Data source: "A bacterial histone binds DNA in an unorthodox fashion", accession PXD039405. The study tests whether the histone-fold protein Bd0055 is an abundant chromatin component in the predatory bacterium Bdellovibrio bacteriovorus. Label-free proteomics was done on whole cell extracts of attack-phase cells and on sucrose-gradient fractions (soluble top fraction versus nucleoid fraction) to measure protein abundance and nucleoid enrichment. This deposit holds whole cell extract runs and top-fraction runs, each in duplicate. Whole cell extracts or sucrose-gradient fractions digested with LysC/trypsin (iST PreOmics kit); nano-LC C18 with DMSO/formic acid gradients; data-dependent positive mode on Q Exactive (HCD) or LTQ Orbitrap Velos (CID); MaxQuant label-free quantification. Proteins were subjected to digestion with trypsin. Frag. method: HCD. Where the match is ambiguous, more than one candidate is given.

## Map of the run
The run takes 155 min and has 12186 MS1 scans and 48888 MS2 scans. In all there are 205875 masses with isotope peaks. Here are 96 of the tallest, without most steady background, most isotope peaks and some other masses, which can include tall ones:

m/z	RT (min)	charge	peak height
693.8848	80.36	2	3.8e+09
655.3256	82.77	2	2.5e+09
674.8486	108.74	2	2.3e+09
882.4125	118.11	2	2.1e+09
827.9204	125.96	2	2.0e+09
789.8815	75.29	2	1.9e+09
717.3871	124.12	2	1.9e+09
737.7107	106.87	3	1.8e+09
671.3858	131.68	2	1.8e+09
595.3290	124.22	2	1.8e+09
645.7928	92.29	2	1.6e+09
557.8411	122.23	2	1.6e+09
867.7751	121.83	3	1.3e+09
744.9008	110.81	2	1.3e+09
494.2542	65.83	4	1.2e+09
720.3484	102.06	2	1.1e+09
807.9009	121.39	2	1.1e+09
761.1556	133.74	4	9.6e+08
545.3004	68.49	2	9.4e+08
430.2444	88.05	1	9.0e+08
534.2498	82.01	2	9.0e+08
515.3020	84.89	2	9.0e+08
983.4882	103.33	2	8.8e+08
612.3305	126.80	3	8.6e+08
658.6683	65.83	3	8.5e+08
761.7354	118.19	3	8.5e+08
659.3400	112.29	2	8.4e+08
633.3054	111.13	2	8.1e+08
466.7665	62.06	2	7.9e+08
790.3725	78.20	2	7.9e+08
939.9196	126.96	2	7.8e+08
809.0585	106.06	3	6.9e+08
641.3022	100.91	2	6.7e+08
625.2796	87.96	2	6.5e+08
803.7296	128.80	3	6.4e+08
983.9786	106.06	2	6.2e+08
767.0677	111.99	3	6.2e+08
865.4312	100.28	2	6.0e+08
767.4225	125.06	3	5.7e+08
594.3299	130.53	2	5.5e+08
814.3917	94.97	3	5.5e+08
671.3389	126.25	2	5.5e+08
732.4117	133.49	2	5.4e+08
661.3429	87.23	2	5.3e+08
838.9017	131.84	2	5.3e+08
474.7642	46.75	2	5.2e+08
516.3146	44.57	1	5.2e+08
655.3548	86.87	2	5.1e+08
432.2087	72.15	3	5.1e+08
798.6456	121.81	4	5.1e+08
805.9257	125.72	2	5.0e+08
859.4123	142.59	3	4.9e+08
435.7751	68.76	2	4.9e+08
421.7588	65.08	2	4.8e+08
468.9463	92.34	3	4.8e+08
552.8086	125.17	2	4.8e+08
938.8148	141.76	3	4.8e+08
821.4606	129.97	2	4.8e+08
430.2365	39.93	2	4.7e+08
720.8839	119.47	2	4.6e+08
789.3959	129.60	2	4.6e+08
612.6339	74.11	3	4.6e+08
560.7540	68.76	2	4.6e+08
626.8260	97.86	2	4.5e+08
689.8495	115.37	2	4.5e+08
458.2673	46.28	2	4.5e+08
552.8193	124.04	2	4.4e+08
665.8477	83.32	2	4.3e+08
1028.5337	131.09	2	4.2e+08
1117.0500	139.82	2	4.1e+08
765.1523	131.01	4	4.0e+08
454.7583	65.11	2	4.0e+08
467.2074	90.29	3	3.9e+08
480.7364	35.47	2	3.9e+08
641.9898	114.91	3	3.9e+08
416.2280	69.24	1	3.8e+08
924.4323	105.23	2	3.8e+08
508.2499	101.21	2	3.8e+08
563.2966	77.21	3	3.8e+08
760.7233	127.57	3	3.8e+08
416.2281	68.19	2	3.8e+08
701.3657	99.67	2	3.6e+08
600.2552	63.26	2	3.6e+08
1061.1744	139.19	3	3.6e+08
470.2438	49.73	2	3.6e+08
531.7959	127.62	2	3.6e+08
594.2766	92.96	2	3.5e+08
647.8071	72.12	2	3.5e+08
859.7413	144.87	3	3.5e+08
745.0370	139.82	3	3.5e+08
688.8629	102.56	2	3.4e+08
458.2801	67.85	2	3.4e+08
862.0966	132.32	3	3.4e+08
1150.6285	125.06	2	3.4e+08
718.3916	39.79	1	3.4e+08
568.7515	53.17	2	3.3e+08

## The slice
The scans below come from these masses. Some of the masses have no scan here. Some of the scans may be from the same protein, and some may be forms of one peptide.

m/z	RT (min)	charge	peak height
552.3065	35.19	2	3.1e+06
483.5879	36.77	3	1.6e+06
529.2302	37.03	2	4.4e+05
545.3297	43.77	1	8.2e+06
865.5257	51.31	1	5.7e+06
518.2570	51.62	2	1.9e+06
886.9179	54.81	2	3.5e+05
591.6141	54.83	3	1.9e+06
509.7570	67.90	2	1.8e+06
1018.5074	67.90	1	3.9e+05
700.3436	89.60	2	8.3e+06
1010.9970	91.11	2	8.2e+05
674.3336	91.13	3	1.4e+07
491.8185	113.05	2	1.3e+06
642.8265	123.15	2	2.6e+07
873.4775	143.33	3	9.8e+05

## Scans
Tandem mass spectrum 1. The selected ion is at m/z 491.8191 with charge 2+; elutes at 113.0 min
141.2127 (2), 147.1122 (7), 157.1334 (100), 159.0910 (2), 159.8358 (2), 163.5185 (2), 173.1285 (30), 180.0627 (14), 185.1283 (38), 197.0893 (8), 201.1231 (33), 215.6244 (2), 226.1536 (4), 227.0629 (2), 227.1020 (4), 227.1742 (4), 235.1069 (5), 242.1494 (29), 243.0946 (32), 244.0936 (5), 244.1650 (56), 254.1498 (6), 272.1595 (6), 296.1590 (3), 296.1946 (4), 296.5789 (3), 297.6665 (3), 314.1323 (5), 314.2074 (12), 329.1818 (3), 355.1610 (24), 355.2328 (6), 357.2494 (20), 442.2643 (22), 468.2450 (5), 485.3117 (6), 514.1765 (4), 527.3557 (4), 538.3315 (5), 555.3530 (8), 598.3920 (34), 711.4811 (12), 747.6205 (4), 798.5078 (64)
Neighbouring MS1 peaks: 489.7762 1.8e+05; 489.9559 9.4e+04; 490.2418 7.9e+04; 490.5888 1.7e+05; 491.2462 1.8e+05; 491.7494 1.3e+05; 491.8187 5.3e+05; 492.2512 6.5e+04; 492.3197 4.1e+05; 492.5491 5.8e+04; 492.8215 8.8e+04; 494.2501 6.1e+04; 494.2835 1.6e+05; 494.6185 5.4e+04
Hits:
1. ALSLLQLPK	near certain
Protein: DNA topoisomerase 1 (topA, Q6MP96)
Peak labels: 147.1122 y1 | 244.1650 y2 | 357.2494 y3 | 485.3117 y4 | 598.3920 y5 | 711.4811 y6 | 798.5078 y7 | 185.1283 b2 | 272.1595 b3 | 226.1536 y2-H2O | 254.1498 b3-H2O | 157.1334 a2 | 173.1285 int. LS-CO | 201.1231 int. LS | 227.1742 int. LL | 242.1494 int. LQ | 296.1946 int. LSL-H2O | 314.2074 int. LSL | 355.2328 int. LLQ | 442.2643 int. SLLQ

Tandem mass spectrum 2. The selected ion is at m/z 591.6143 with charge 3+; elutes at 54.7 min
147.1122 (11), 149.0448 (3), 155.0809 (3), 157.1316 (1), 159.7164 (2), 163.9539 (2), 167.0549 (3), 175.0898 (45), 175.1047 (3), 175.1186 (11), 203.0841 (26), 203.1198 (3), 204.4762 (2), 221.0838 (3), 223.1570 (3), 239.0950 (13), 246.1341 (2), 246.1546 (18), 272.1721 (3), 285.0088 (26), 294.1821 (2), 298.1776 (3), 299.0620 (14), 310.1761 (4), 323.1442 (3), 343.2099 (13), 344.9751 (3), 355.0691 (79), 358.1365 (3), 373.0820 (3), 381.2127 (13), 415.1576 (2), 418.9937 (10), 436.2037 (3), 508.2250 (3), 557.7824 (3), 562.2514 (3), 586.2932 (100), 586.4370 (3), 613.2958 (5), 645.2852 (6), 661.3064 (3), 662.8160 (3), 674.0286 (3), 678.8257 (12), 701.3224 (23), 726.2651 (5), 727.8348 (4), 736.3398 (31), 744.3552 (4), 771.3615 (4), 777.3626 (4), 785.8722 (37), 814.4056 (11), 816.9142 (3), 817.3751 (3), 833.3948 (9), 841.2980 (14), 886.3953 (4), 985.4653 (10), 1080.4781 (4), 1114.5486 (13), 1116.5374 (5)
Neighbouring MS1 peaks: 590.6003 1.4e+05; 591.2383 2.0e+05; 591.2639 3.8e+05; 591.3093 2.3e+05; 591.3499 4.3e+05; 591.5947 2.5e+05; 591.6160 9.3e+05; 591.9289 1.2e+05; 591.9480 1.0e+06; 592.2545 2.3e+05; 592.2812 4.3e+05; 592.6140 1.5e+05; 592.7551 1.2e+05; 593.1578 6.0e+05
Hits:
1. AMVDNQGDKIDPNEAR	near certain
Protein: DNA topoisomerase 1 (topA, Q6MP96)
Peak labels: 175.1186 y1 | 246.1546 y2 | 586.2932 y5 | 701.3224 y6 | 814.4056 y7 | 1114.5486 y10 | 557.7824 y10++ | 678.8257 y12++ | 736.3398 y13++ | 785.8722 y14++ | 203.0841 b2 | 613.2958 y11-NH3++ | 727.8348 y13-NH3++ | 777.3626 y14-NH3++ | 175.0898 a2 | 358.1365 int. DNQ | 415.1576 int. DNQG

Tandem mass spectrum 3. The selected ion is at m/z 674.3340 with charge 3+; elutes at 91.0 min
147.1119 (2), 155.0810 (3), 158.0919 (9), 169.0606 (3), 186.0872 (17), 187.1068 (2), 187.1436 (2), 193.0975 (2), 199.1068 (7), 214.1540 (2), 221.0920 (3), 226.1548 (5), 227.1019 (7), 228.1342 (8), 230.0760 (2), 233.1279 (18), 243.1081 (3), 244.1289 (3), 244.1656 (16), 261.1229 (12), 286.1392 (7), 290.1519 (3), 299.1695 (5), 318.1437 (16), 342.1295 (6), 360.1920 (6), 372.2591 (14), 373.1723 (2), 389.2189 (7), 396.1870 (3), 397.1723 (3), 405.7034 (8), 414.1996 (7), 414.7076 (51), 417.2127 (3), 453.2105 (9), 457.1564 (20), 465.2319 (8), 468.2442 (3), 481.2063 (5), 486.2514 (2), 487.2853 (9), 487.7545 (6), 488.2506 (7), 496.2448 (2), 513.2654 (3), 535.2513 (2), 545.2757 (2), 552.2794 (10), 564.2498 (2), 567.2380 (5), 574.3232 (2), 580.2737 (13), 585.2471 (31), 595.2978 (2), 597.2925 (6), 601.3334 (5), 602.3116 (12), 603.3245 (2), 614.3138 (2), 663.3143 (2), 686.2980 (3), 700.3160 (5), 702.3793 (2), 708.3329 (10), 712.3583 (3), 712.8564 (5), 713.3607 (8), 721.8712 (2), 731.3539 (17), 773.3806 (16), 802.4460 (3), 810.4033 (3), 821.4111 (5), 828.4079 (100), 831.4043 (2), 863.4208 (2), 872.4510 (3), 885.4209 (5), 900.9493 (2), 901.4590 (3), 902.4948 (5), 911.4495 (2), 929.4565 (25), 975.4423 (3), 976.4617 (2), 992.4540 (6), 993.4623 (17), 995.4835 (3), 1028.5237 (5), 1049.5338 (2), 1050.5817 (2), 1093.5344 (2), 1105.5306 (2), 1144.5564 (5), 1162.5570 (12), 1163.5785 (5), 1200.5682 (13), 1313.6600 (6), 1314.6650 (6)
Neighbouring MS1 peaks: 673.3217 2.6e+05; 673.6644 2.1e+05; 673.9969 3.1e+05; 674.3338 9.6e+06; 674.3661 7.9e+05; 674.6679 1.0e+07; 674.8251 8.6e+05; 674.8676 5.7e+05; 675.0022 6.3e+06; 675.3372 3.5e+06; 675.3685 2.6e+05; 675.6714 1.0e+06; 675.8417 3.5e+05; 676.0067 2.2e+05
Hits:
1. YGPYVQLGDVTPEDDKPK	near certain
Protein: DNA topoisomerase 1 (topA, Q6MP96)
Peak labels: 147.1119 y1 | 244.1656 y2 | 372.2591 y3 | 487.2853 y4 | 602.3116 y5 | 731.3539 y6 | 828.4079 y7 | 414.7076 y7++ | 929.4565 y8 | 465.2319 y8++ | 1028.5237 y9 | 1200.5682 y11 | 1313.6600 y12 | 900.9493 y16++ | 221.0920 b2 | 318.1437 b3 | 481.2063 b4 | 580.2737 b5 | 708.3329 b6 | 821.4111 b7 | 993.4623 b9 | 226.1548 y2-H2O | 810.4033 y7-H2O | 405.7034 y7-H2O++ | 911.4495 y8-H2O | 712.3583 y13-H2O++ | 193.0975 a2 | 290.1519 a3 | 453.2105 a4 | 552.2794 a5 | 155.0810 int. GP | 199.1068 int. TP | 227.1019 int. PE | 228.1342 int. VQ | 233.1279 int. PY-CO | 244.1289 int. DK | 261.1229 int. PY | 286.1392 int. LGD | 299.1695 int. QLG | 342.1295 int. PED | 360.1920 int. PYV | 373.1723 int. GDVT | 414.1996 int. QLGD | 417.2127 int. GPYV | 457.1564 int. PEDD | 488.2506 int. PYVQ | 585.2471 int. PEDDK | 601.3334 int. PYVQL | 712.8564 y13-H2O++ isotope | 713.3607 y13-H2O++ 2nd isotope | 901.4590 y16++ isotope | 1314.6650 y12 isotope

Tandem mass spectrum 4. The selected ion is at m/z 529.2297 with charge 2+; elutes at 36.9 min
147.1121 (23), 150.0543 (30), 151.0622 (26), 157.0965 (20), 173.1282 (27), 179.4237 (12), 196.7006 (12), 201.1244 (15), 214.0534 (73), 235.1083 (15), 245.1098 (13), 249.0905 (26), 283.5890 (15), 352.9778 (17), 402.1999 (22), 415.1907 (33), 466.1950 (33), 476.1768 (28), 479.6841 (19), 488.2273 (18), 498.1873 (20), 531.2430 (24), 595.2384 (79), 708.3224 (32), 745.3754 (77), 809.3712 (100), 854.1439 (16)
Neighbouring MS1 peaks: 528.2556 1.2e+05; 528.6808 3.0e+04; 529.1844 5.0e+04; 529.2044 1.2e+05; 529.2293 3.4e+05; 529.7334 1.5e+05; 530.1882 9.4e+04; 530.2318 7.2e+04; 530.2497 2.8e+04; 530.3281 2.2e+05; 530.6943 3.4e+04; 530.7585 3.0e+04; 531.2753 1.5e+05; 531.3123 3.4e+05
Hits:
1. TM(+15.99)TLEGM(+15.99)DK	near certain
Protein: DNA topoisomerase 1 (topA, Q6MP96)
Peak labels: 147.1121 y1 | 466.1950 y4 | 595.2384 y5 | 708.3224 y6 | 809.3712 y7 | 249.0905 b2 | 245.1098 y2-NH3 | 402.1999 y4-CH4SO | 531.2430 y5-CH4SO | 745.3754 y7-CH4SO

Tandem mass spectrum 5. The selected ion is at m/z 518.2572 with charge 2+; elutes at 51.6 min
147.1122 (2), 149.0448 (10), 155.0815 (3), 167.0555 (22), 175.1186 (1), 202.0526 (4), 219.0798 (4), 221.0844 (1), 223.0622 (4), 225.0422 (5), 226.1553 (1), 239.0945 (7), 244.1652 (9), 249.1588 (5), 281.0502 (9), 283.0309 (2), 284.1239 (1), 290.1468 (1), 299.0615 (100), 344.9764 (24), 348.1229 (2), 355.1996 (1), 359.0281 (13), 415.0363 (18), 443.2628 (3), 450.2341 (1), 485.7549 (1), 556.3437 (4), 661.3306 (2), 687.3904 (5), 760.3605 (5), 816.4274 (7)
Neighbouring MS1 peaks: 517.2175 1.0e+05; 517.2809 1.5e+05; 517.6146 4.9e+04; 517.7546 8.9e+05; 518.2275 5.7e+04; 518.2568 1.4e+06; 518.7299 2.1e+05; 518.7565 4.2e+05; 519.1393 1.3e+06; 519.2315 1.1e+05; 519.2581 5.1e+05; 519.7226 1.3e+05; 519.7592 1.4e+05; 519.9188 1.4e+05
Hits:
1. AM(+15.99)EMLAQPK via the M+1 peak	very likely
Protein: DNA topoisomerase 1 (topA, Q6MP96)
Peak labels: 147.1122 y1 | 244.1652 y2 | 443.2628 y4 | 556.3437 y5 | 687.3904 y6 | 816.4274 y7 | 219.0798 b2 | 348.1229 b3 | 226.1553 y2-H2O | 355.1996 y3-NH3 | 155.0815 b2-CH4SO | 284.1239 b3-CH4SO | 485.7549 precursor-CH4SO++

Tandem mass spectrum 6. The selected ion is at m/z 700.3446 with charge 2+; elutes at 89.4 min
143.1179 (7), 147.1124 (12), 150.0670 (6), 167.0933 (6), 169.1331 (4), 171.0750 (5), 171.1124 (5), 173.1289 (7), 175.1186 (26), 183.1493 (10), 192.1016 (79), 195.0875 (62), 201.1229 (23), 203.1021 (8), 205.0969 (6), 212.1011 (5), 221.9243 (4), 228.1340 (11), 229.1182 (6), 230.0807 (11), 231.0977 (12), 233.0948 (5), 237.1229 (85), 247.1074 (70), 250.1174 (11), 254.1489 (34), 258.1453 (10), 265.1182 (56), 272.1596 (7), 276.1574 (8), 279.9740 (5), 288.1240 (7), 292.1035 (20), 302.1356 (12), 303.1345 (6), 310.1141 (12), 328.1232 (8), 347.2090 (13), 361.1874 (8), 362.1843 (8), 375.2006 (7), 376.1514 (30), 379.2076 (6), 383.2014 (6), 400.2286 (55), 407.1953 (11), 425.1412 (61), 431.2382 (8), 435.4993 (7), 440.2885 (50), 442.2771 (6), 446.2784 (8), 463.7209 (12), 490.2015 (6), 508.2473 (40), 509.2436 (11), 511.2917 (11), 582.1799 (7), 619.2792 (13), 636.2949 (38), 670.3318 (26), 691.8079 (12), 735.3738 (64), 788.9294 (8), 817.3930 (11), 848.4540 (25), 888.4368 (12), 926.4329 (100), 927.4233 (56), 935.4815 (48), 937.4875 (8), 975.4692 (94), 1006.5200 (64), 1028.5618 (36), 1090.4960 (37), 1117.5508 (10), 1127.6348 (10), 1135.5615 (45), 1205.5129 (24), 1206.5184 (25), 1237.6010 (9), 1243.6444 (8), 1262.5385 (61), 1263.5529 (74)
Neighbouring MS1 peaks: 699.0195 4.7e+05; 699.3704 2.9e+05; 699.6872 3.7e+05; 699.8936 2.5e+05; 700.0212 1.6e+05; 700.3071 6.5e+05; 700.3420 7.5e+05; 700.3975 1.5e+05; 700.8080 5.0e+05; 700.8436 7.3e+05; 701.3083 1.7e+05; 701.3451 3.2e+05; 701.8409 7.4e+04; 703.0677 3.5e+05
Hits:
1. YTEASLVQTMEK	near certain
Protein: DNA topoisomerase 1 (topA, Q6MP96)
Peak labels: 147.1124 y1 | 276.1574 y2 | 407.1953 y3 | 508.2473 y4 | 636.2949 y5 | 735.3738 y6 | 848.4540 y7 | 935.4815 y8 | 1006.5200 y9 | 1135.5615 y10 | 265.1182 b2 | 258.1453 y2-H2O | 619.2792 y5-NH3 | 1117.5508 y10-H2O | 247.1074 b2-H2O | 376.1514 b3-H2O | 975.4692 b9-H2O | 237.1229 a2 | 254.1489 int. ASL-H2O | 272.1596 int. ASL | 302.1356 int. TEA
Probably co-isolated: HGDDSAFGAYFGR (2+), giving 175.1186 y1 | 195.0875 b2 | 310.1141 b3 | 379.2076 y3 | 425.1412 b4 | 670.3318 y6 | 817.3930 y7 | 888.4368 y8 | 1090.4960 y10 | 1205.5129 y11 | 1262.5385 y12

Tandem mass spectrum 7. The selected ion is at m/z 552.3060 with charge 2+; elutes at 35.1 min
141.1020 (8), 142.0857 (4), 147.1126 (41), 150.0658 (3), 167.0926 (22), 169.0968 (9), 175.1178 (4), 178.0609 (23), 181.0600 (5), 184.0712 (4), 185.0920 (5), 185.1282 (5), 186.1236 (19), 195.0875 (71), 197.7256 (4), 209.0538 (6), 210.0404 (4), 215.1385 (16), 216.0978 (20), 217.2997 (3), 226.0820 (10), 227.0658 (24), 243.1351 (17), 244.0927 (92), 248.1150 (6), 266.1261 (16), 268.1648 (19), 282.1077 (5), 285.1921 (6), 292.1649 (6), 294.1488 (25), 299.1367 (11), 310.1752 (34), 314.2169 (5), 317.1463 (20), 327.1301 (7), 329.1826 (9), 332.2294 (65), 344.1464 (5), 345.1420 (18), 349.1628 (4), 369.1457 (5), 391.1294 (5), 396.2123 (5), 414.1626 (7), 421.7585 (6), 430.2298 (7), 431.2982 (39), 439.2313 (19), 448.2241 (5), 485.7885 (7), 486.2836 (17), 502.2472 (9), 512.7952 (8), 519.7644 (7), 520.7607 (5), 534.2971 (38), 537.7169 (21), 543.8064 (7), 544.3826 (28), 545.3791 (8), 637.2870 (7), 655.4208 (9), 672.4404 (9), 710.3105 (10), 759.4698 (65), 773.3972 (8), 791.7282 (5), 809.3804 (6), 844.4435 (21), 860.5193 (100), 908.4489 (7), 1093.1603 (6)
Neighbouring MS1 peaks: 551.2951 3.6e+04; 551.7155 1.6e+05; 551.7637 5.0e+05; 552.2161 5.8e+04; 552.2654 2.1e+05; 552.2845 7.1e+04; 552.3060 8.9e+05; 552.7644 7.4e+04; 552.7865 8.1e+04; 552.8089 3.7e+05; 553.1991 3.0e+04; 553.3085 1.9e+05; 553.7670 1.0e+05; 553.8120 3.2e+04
Hits:
1. NETSLIGLTR	toss-up
Protein: Uncharacterized protein (AZI87_11840, A0A162GAU6), if the peptide is right
Peak labels: 175.1178 y1 | 672.4404 y6 | 759.4698 y7 | 860.5193 y8 | 244.0927 b2 | 345.1420 b3 | 655.4208 y6-NH3 | 421.7585 y8-H2O++ | 486.2836 y9-H2O++ | 226.0820 b2-H2O | 227.0658 b2-NH3 | 327.1301 b3-H2O | 414.1626 b4-H2O | 216.0978 a2 | 317.1463 a3

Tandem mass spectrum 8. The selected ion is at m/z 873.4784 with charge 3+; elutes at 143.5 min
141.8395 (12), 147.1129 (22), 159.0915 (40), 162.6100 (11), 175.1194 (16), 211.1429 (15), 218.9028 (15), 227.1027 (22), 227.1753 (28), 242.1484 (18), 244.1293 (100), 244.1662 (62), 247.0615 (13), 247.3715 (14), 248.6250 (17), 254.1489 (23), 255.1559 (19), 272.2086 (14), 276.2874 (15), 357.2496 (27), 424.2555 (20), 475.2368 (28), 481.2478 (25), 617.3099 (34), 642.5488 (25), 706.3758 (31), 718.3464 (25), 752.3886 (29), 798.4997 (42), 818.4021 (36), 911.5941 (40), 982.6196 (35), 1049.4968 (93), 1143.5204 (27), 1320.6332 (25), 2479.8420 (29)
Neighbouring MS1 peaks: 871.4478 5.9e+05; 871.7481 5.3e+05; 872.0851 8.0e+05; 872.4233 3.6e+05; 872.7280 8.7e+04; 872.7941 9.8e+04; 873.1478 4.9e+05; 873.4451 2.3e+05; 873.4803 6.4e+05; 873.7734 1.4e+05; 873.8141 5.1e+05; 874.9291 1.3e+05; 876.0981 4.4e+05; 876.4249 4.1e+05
Hits:
1. ASLPPGTQPEQVDLAMALSLLQLPK via the M+1 peak	very likely
Protein: DNA topoisomerase 1 (topA, Q6MP96)
Peak labels: 147.1129 y1 | 244.1662 y2 | 357.2496 y3 | 798.4997 y7 | 911.5941 y8 | 982.6196 y9 | 752.3886 b8 | 1320.6332 b13 | 254.1489 b3-H2O

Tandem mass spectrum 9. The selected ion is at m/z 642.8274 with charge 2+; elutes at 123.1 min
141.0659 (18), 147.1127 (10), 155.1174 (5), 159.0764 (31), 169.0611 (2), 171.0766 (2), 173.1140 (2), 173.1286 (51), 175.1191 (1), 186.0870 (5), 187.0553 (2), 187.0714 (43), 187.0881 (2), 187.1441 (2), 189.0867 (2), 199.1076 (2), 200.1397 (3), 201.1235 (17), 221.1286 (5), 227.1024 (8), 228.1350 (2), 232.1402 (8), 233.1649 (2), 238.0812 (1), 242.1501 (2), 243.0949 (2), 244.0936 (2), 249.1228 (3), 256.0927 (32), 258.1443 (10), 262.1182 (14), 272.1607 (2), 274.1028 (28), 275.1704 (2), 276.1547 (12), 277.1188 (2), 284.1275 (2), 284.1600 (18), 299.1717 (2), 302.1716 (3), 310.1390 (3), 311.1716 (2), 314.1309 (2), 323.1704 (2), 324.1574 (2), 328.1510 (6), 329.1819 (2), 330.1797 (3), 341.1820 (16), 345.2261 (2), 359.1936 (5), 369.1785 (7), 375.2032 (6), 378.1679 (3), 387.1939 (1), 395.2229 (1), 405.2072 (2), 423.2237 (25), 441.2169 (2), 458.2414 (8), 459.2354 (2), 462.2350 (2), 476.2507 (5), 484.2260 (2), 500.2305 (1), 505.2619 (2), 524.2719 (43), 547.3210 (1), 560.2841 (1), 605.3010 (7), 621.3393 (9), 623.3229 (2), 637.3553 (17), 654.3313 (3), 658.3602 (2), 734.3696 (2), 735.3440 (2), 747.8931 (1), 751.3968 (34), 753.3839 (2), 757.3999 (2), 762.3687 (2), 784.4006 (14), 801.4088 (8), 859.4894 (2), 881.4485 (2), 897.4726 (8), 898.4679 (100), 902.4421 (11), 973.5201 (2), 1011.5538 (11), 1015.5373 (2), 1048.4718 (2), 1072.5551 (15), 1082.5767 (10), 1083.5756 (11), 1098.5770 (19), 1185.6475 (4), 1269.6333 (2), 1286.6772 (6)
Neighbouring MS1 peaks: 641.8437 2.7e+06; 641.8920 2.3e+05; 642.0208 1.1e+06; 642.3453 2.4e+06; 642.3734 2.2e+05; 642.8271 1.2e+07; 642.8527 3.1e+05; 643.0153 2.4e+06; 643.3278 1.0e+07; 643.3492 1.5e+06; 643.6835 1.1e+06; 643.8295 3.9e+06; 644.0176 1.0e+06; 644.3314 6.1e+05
Hits:
1. GESIFNITFEK	near certain
Protein: DNA topoisomerase 1 (topA, Q6MP96)
Peak labels: 147.1127 y1 | 276.1547 y2 | 423.2237 y3 | 524.2719 y4 | 637.3553 y5 | 751.3968 y6 | 898.4679 y7 | 1011.5538 y8 | 1098.5770 y9 | 187.0714 b2 | 274.1028 b3 | 258.1443 y2-H2O | 734.3696 y6-NH3 | 881.4485 y7-NH3 | 169.0611 b2-H2O | 256.0927 b3-H2O | 369.1785 b4-H2O | 159.0764 a2 | 173.1286 int. SI-CO | 200.1397 int. NI-CO | 201.1235 int. SI | 221.1286 int. TF-CO | 228.1350 int. NI | 249.1228 int. TF | 262.1182 int. FN | 277.1188 int. FE | 311.1716 int. NIT-H2O | 329.1819 int. NIT | 375.2032 int. IFN | 378.1679 int. TFE | 462.2350 int. SIFN | 476.2507 int. FNIT

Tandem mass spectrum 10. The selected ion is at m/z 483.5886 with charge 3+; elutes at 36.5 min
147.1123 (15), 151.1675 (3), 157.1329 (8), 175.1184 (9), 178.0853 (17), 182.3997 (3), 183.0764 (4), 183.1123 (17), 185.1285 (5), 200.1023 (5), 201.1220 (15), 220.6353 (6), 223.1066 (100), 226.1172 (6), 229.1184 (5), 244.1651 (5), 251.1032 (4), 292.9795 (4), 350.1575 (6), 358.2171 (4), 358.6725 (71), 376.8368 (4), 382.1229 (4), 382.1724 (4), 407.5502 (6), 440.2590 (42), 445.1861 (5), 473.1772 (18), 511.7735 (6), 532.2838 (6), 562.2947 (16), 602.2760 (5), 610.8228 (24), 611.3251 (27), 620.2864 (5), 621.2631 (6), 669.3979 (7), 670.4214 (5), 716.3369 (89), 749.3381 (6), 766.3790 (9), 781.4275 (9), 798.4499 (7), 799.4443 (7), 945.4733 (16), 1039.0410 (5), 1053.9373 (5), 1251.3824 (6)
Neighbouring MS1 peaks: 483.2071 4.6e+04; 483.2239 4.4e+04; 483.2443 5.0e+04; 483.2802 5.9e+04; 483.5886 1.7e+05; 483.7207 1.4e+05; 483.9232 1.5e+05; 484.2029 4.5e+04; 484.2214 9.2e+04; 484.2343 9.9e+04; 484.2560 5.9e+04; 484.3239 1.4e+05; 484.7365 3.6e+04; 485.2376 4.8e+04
Hits:
1. LDPTSHETKPPAR	near certain
Protein: DNA topoisomerase 1 (topA, Q6MP96)
Peak labels: 175.1184 y1 | 440.2590 y4 | 220.6353 y4++ | 669.3979 y6 | 798.4499 y7 | 511.7735 y9++ | 562.2947 y10++ | 610.8228 y11++ | 407.5502 y11+++ | 229.1184 b2 | 781.4275 y7-NH3 | 201.1220 a2 | 611.3251 y11++ isotope

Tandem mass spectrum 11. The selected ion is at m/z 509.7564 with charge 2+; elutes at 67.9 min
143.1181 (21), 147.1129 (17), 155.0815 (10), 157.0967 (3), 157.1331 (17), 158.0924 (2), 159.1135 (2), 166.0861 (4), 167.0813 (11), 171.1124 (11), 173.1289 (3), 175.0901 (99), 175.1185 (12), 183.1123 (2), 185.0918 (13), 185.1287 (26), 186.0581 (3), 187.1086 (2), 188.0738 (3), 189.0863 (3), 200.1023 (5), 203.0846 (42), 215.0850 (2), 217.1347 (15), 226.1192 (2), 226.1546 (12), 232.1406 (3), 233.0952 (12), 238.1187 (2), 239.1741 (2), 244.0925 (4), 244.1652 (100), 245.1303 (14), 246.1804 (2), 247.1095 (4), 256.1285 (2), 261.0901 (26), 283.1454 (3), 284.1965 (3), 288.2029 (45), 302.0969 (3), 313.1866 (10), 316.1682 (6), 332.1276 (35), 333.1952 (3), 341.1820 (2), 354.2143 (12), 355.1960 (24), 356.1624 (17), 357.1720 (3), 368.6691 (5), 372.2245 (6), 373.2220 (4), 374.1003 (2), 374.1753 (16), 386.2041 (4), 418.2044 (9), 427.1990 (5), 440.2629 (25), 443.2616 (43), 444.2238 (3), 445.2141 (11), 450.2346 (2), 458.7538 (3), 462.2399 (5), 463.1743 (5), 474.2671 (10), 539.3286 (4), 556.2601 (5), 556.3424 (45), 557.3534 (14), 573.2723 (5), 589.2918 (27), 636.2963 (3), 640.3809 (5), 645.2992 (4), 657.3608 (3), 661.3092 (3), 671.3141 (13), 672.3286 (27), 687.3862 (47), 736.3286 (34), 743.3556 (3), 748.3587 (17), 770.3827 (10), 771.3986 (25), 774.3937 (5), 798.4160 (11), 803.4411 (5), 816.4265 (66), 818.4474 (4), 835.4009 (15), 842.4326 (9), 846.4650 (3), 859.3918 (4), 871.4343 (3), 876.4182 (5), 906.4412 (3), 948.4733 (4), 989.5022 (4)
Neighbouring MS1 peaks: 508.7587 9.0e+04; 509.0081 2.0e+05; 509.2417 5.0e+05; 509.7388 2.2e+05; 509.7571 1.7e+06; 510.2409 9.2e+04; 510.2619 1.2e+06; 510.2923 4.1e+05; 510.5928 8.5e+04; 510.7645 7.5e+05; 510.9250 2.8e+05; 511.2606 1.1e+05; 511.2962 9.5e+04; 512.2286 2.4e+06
Hits:
1. AMEMLAQPK	near certain
Protein: DNA topoisomerase 1 (topA, Q6MP96)
Peak labels: 147.1129 y1 | 244.1652 y2 | 372.2245 y3 | 443.2616 y4 | 556.3424 y5 | 687.3862 y6 | 816.4265 y7 | 203.0846 b2 | 332.1276 b3 | 226.1546 y2-H2O | 354.2143 y3-H2O | 355.1960 y3-NH3 | 798.4160 y7-H2O | 175.0901 a2 | 200.1023 int. AQ | 226.1192 int. QP | 233.0952 int. ME-CO | 245.1303 int. ML | 261.0901 int. ME | 313.1866 int. LAQ | 316.1682 int. MLA | 356.1624 int. EML-H2O | 374.1753 int. EML | 445.2141 int. EMLA
Probably co-isolated: LAVM(+15.99)DADLR (2+), giving 175.1185 y1 | 185.1287 b2 | 284.1965 b3 | 288.2029 y2 | 474.2671 y4 | 589.2918 y5 | 736.3286 y6 | 835.4009 y7 | 906.4412 y8

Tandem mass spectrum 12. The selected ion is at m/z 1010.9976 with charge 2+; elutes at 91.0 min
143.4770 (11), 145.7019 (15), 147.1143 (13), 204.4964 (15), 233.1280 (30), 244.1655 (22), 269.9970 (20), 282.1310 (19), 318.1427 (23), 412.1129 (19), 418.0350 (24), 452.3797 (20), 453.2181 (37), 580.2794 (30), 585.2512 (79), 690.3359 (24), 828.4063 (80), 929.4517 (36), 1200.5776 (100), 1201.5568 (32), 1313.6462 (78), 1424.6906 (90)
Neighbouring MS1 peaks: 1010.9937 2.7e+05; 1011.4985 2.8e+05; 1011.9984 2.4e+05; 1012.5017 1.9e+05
Same neutral mass as scan 3, at another charge and at about the same time. The peaks in common include scan 3's b3, b5, y1, y2, y7, y8, y11 and y12.
Hits:
1. YGPYVQLGDVTPEDDKPK	very likely
Protein: DNA topoisomerase 1 (topA, Q6MP96)
Peak labels: 147.1143 y1 | 244.1655 y2 | 828.4063 y7 | 929.4517 y8 | 1200.5776 y11 | 1313.6462 y12 | 318.1427 b3 | 580.2794 b5 | 1424.6906 y13-NH3 | 690.3359 b6-H2O | 585.2512 int. PEDDK

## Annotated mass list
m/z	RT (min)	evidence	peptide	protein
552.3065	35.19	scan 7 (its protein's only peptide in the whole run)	NETSLIGLTR (uncertain)	Uncharacterized protein (A0A162GAU6), if the peptide is right (rests on one peptide)
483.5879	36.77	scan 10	LDPTSHETKPPAR	topA
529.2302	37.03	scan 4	TM(+15.99)TLEGM(+15.99)DK	topA
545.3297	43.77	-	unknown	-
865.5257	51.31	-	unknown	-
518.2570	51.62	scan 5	AM(+15.99)EMLAQPK via the M+1 peak	topA
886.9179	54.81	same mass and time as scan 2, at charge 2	AMVDNQGDKIDPNEAR	topA
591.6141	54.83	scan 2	AMVDNQGDKIDPNEAR	topA
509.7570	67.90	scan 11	AMEMLAQPK	topA
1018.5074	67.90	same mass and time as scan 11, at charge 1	AMEMLAQPK	topA
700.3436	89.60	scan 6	YTEASLVQTMEK	topA
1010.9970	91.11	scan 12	YGPYVQLGDVTPEDDKPK	topA
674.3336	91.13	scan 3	YGPYVQLGDVTPEDDKPK	topA
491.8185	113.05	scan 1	ALSLLQLPK	topA
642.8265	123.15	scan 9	GESIFNITFEK	topA
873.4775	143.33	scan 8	ASLPPGTQPEQVDLAMALSLLQLPK via the M+1 peak	topA

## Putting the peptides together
- Scans 1, 2, 3, 4, 5, 6, 8, 9, 10, 11 and 12: 9 peptides of DNA topoisomerase 1 (topA, Q6MP96). These scans cover residues 482-506, 594-618, 688-705, 707-731 and 766-785 of its 909 residues.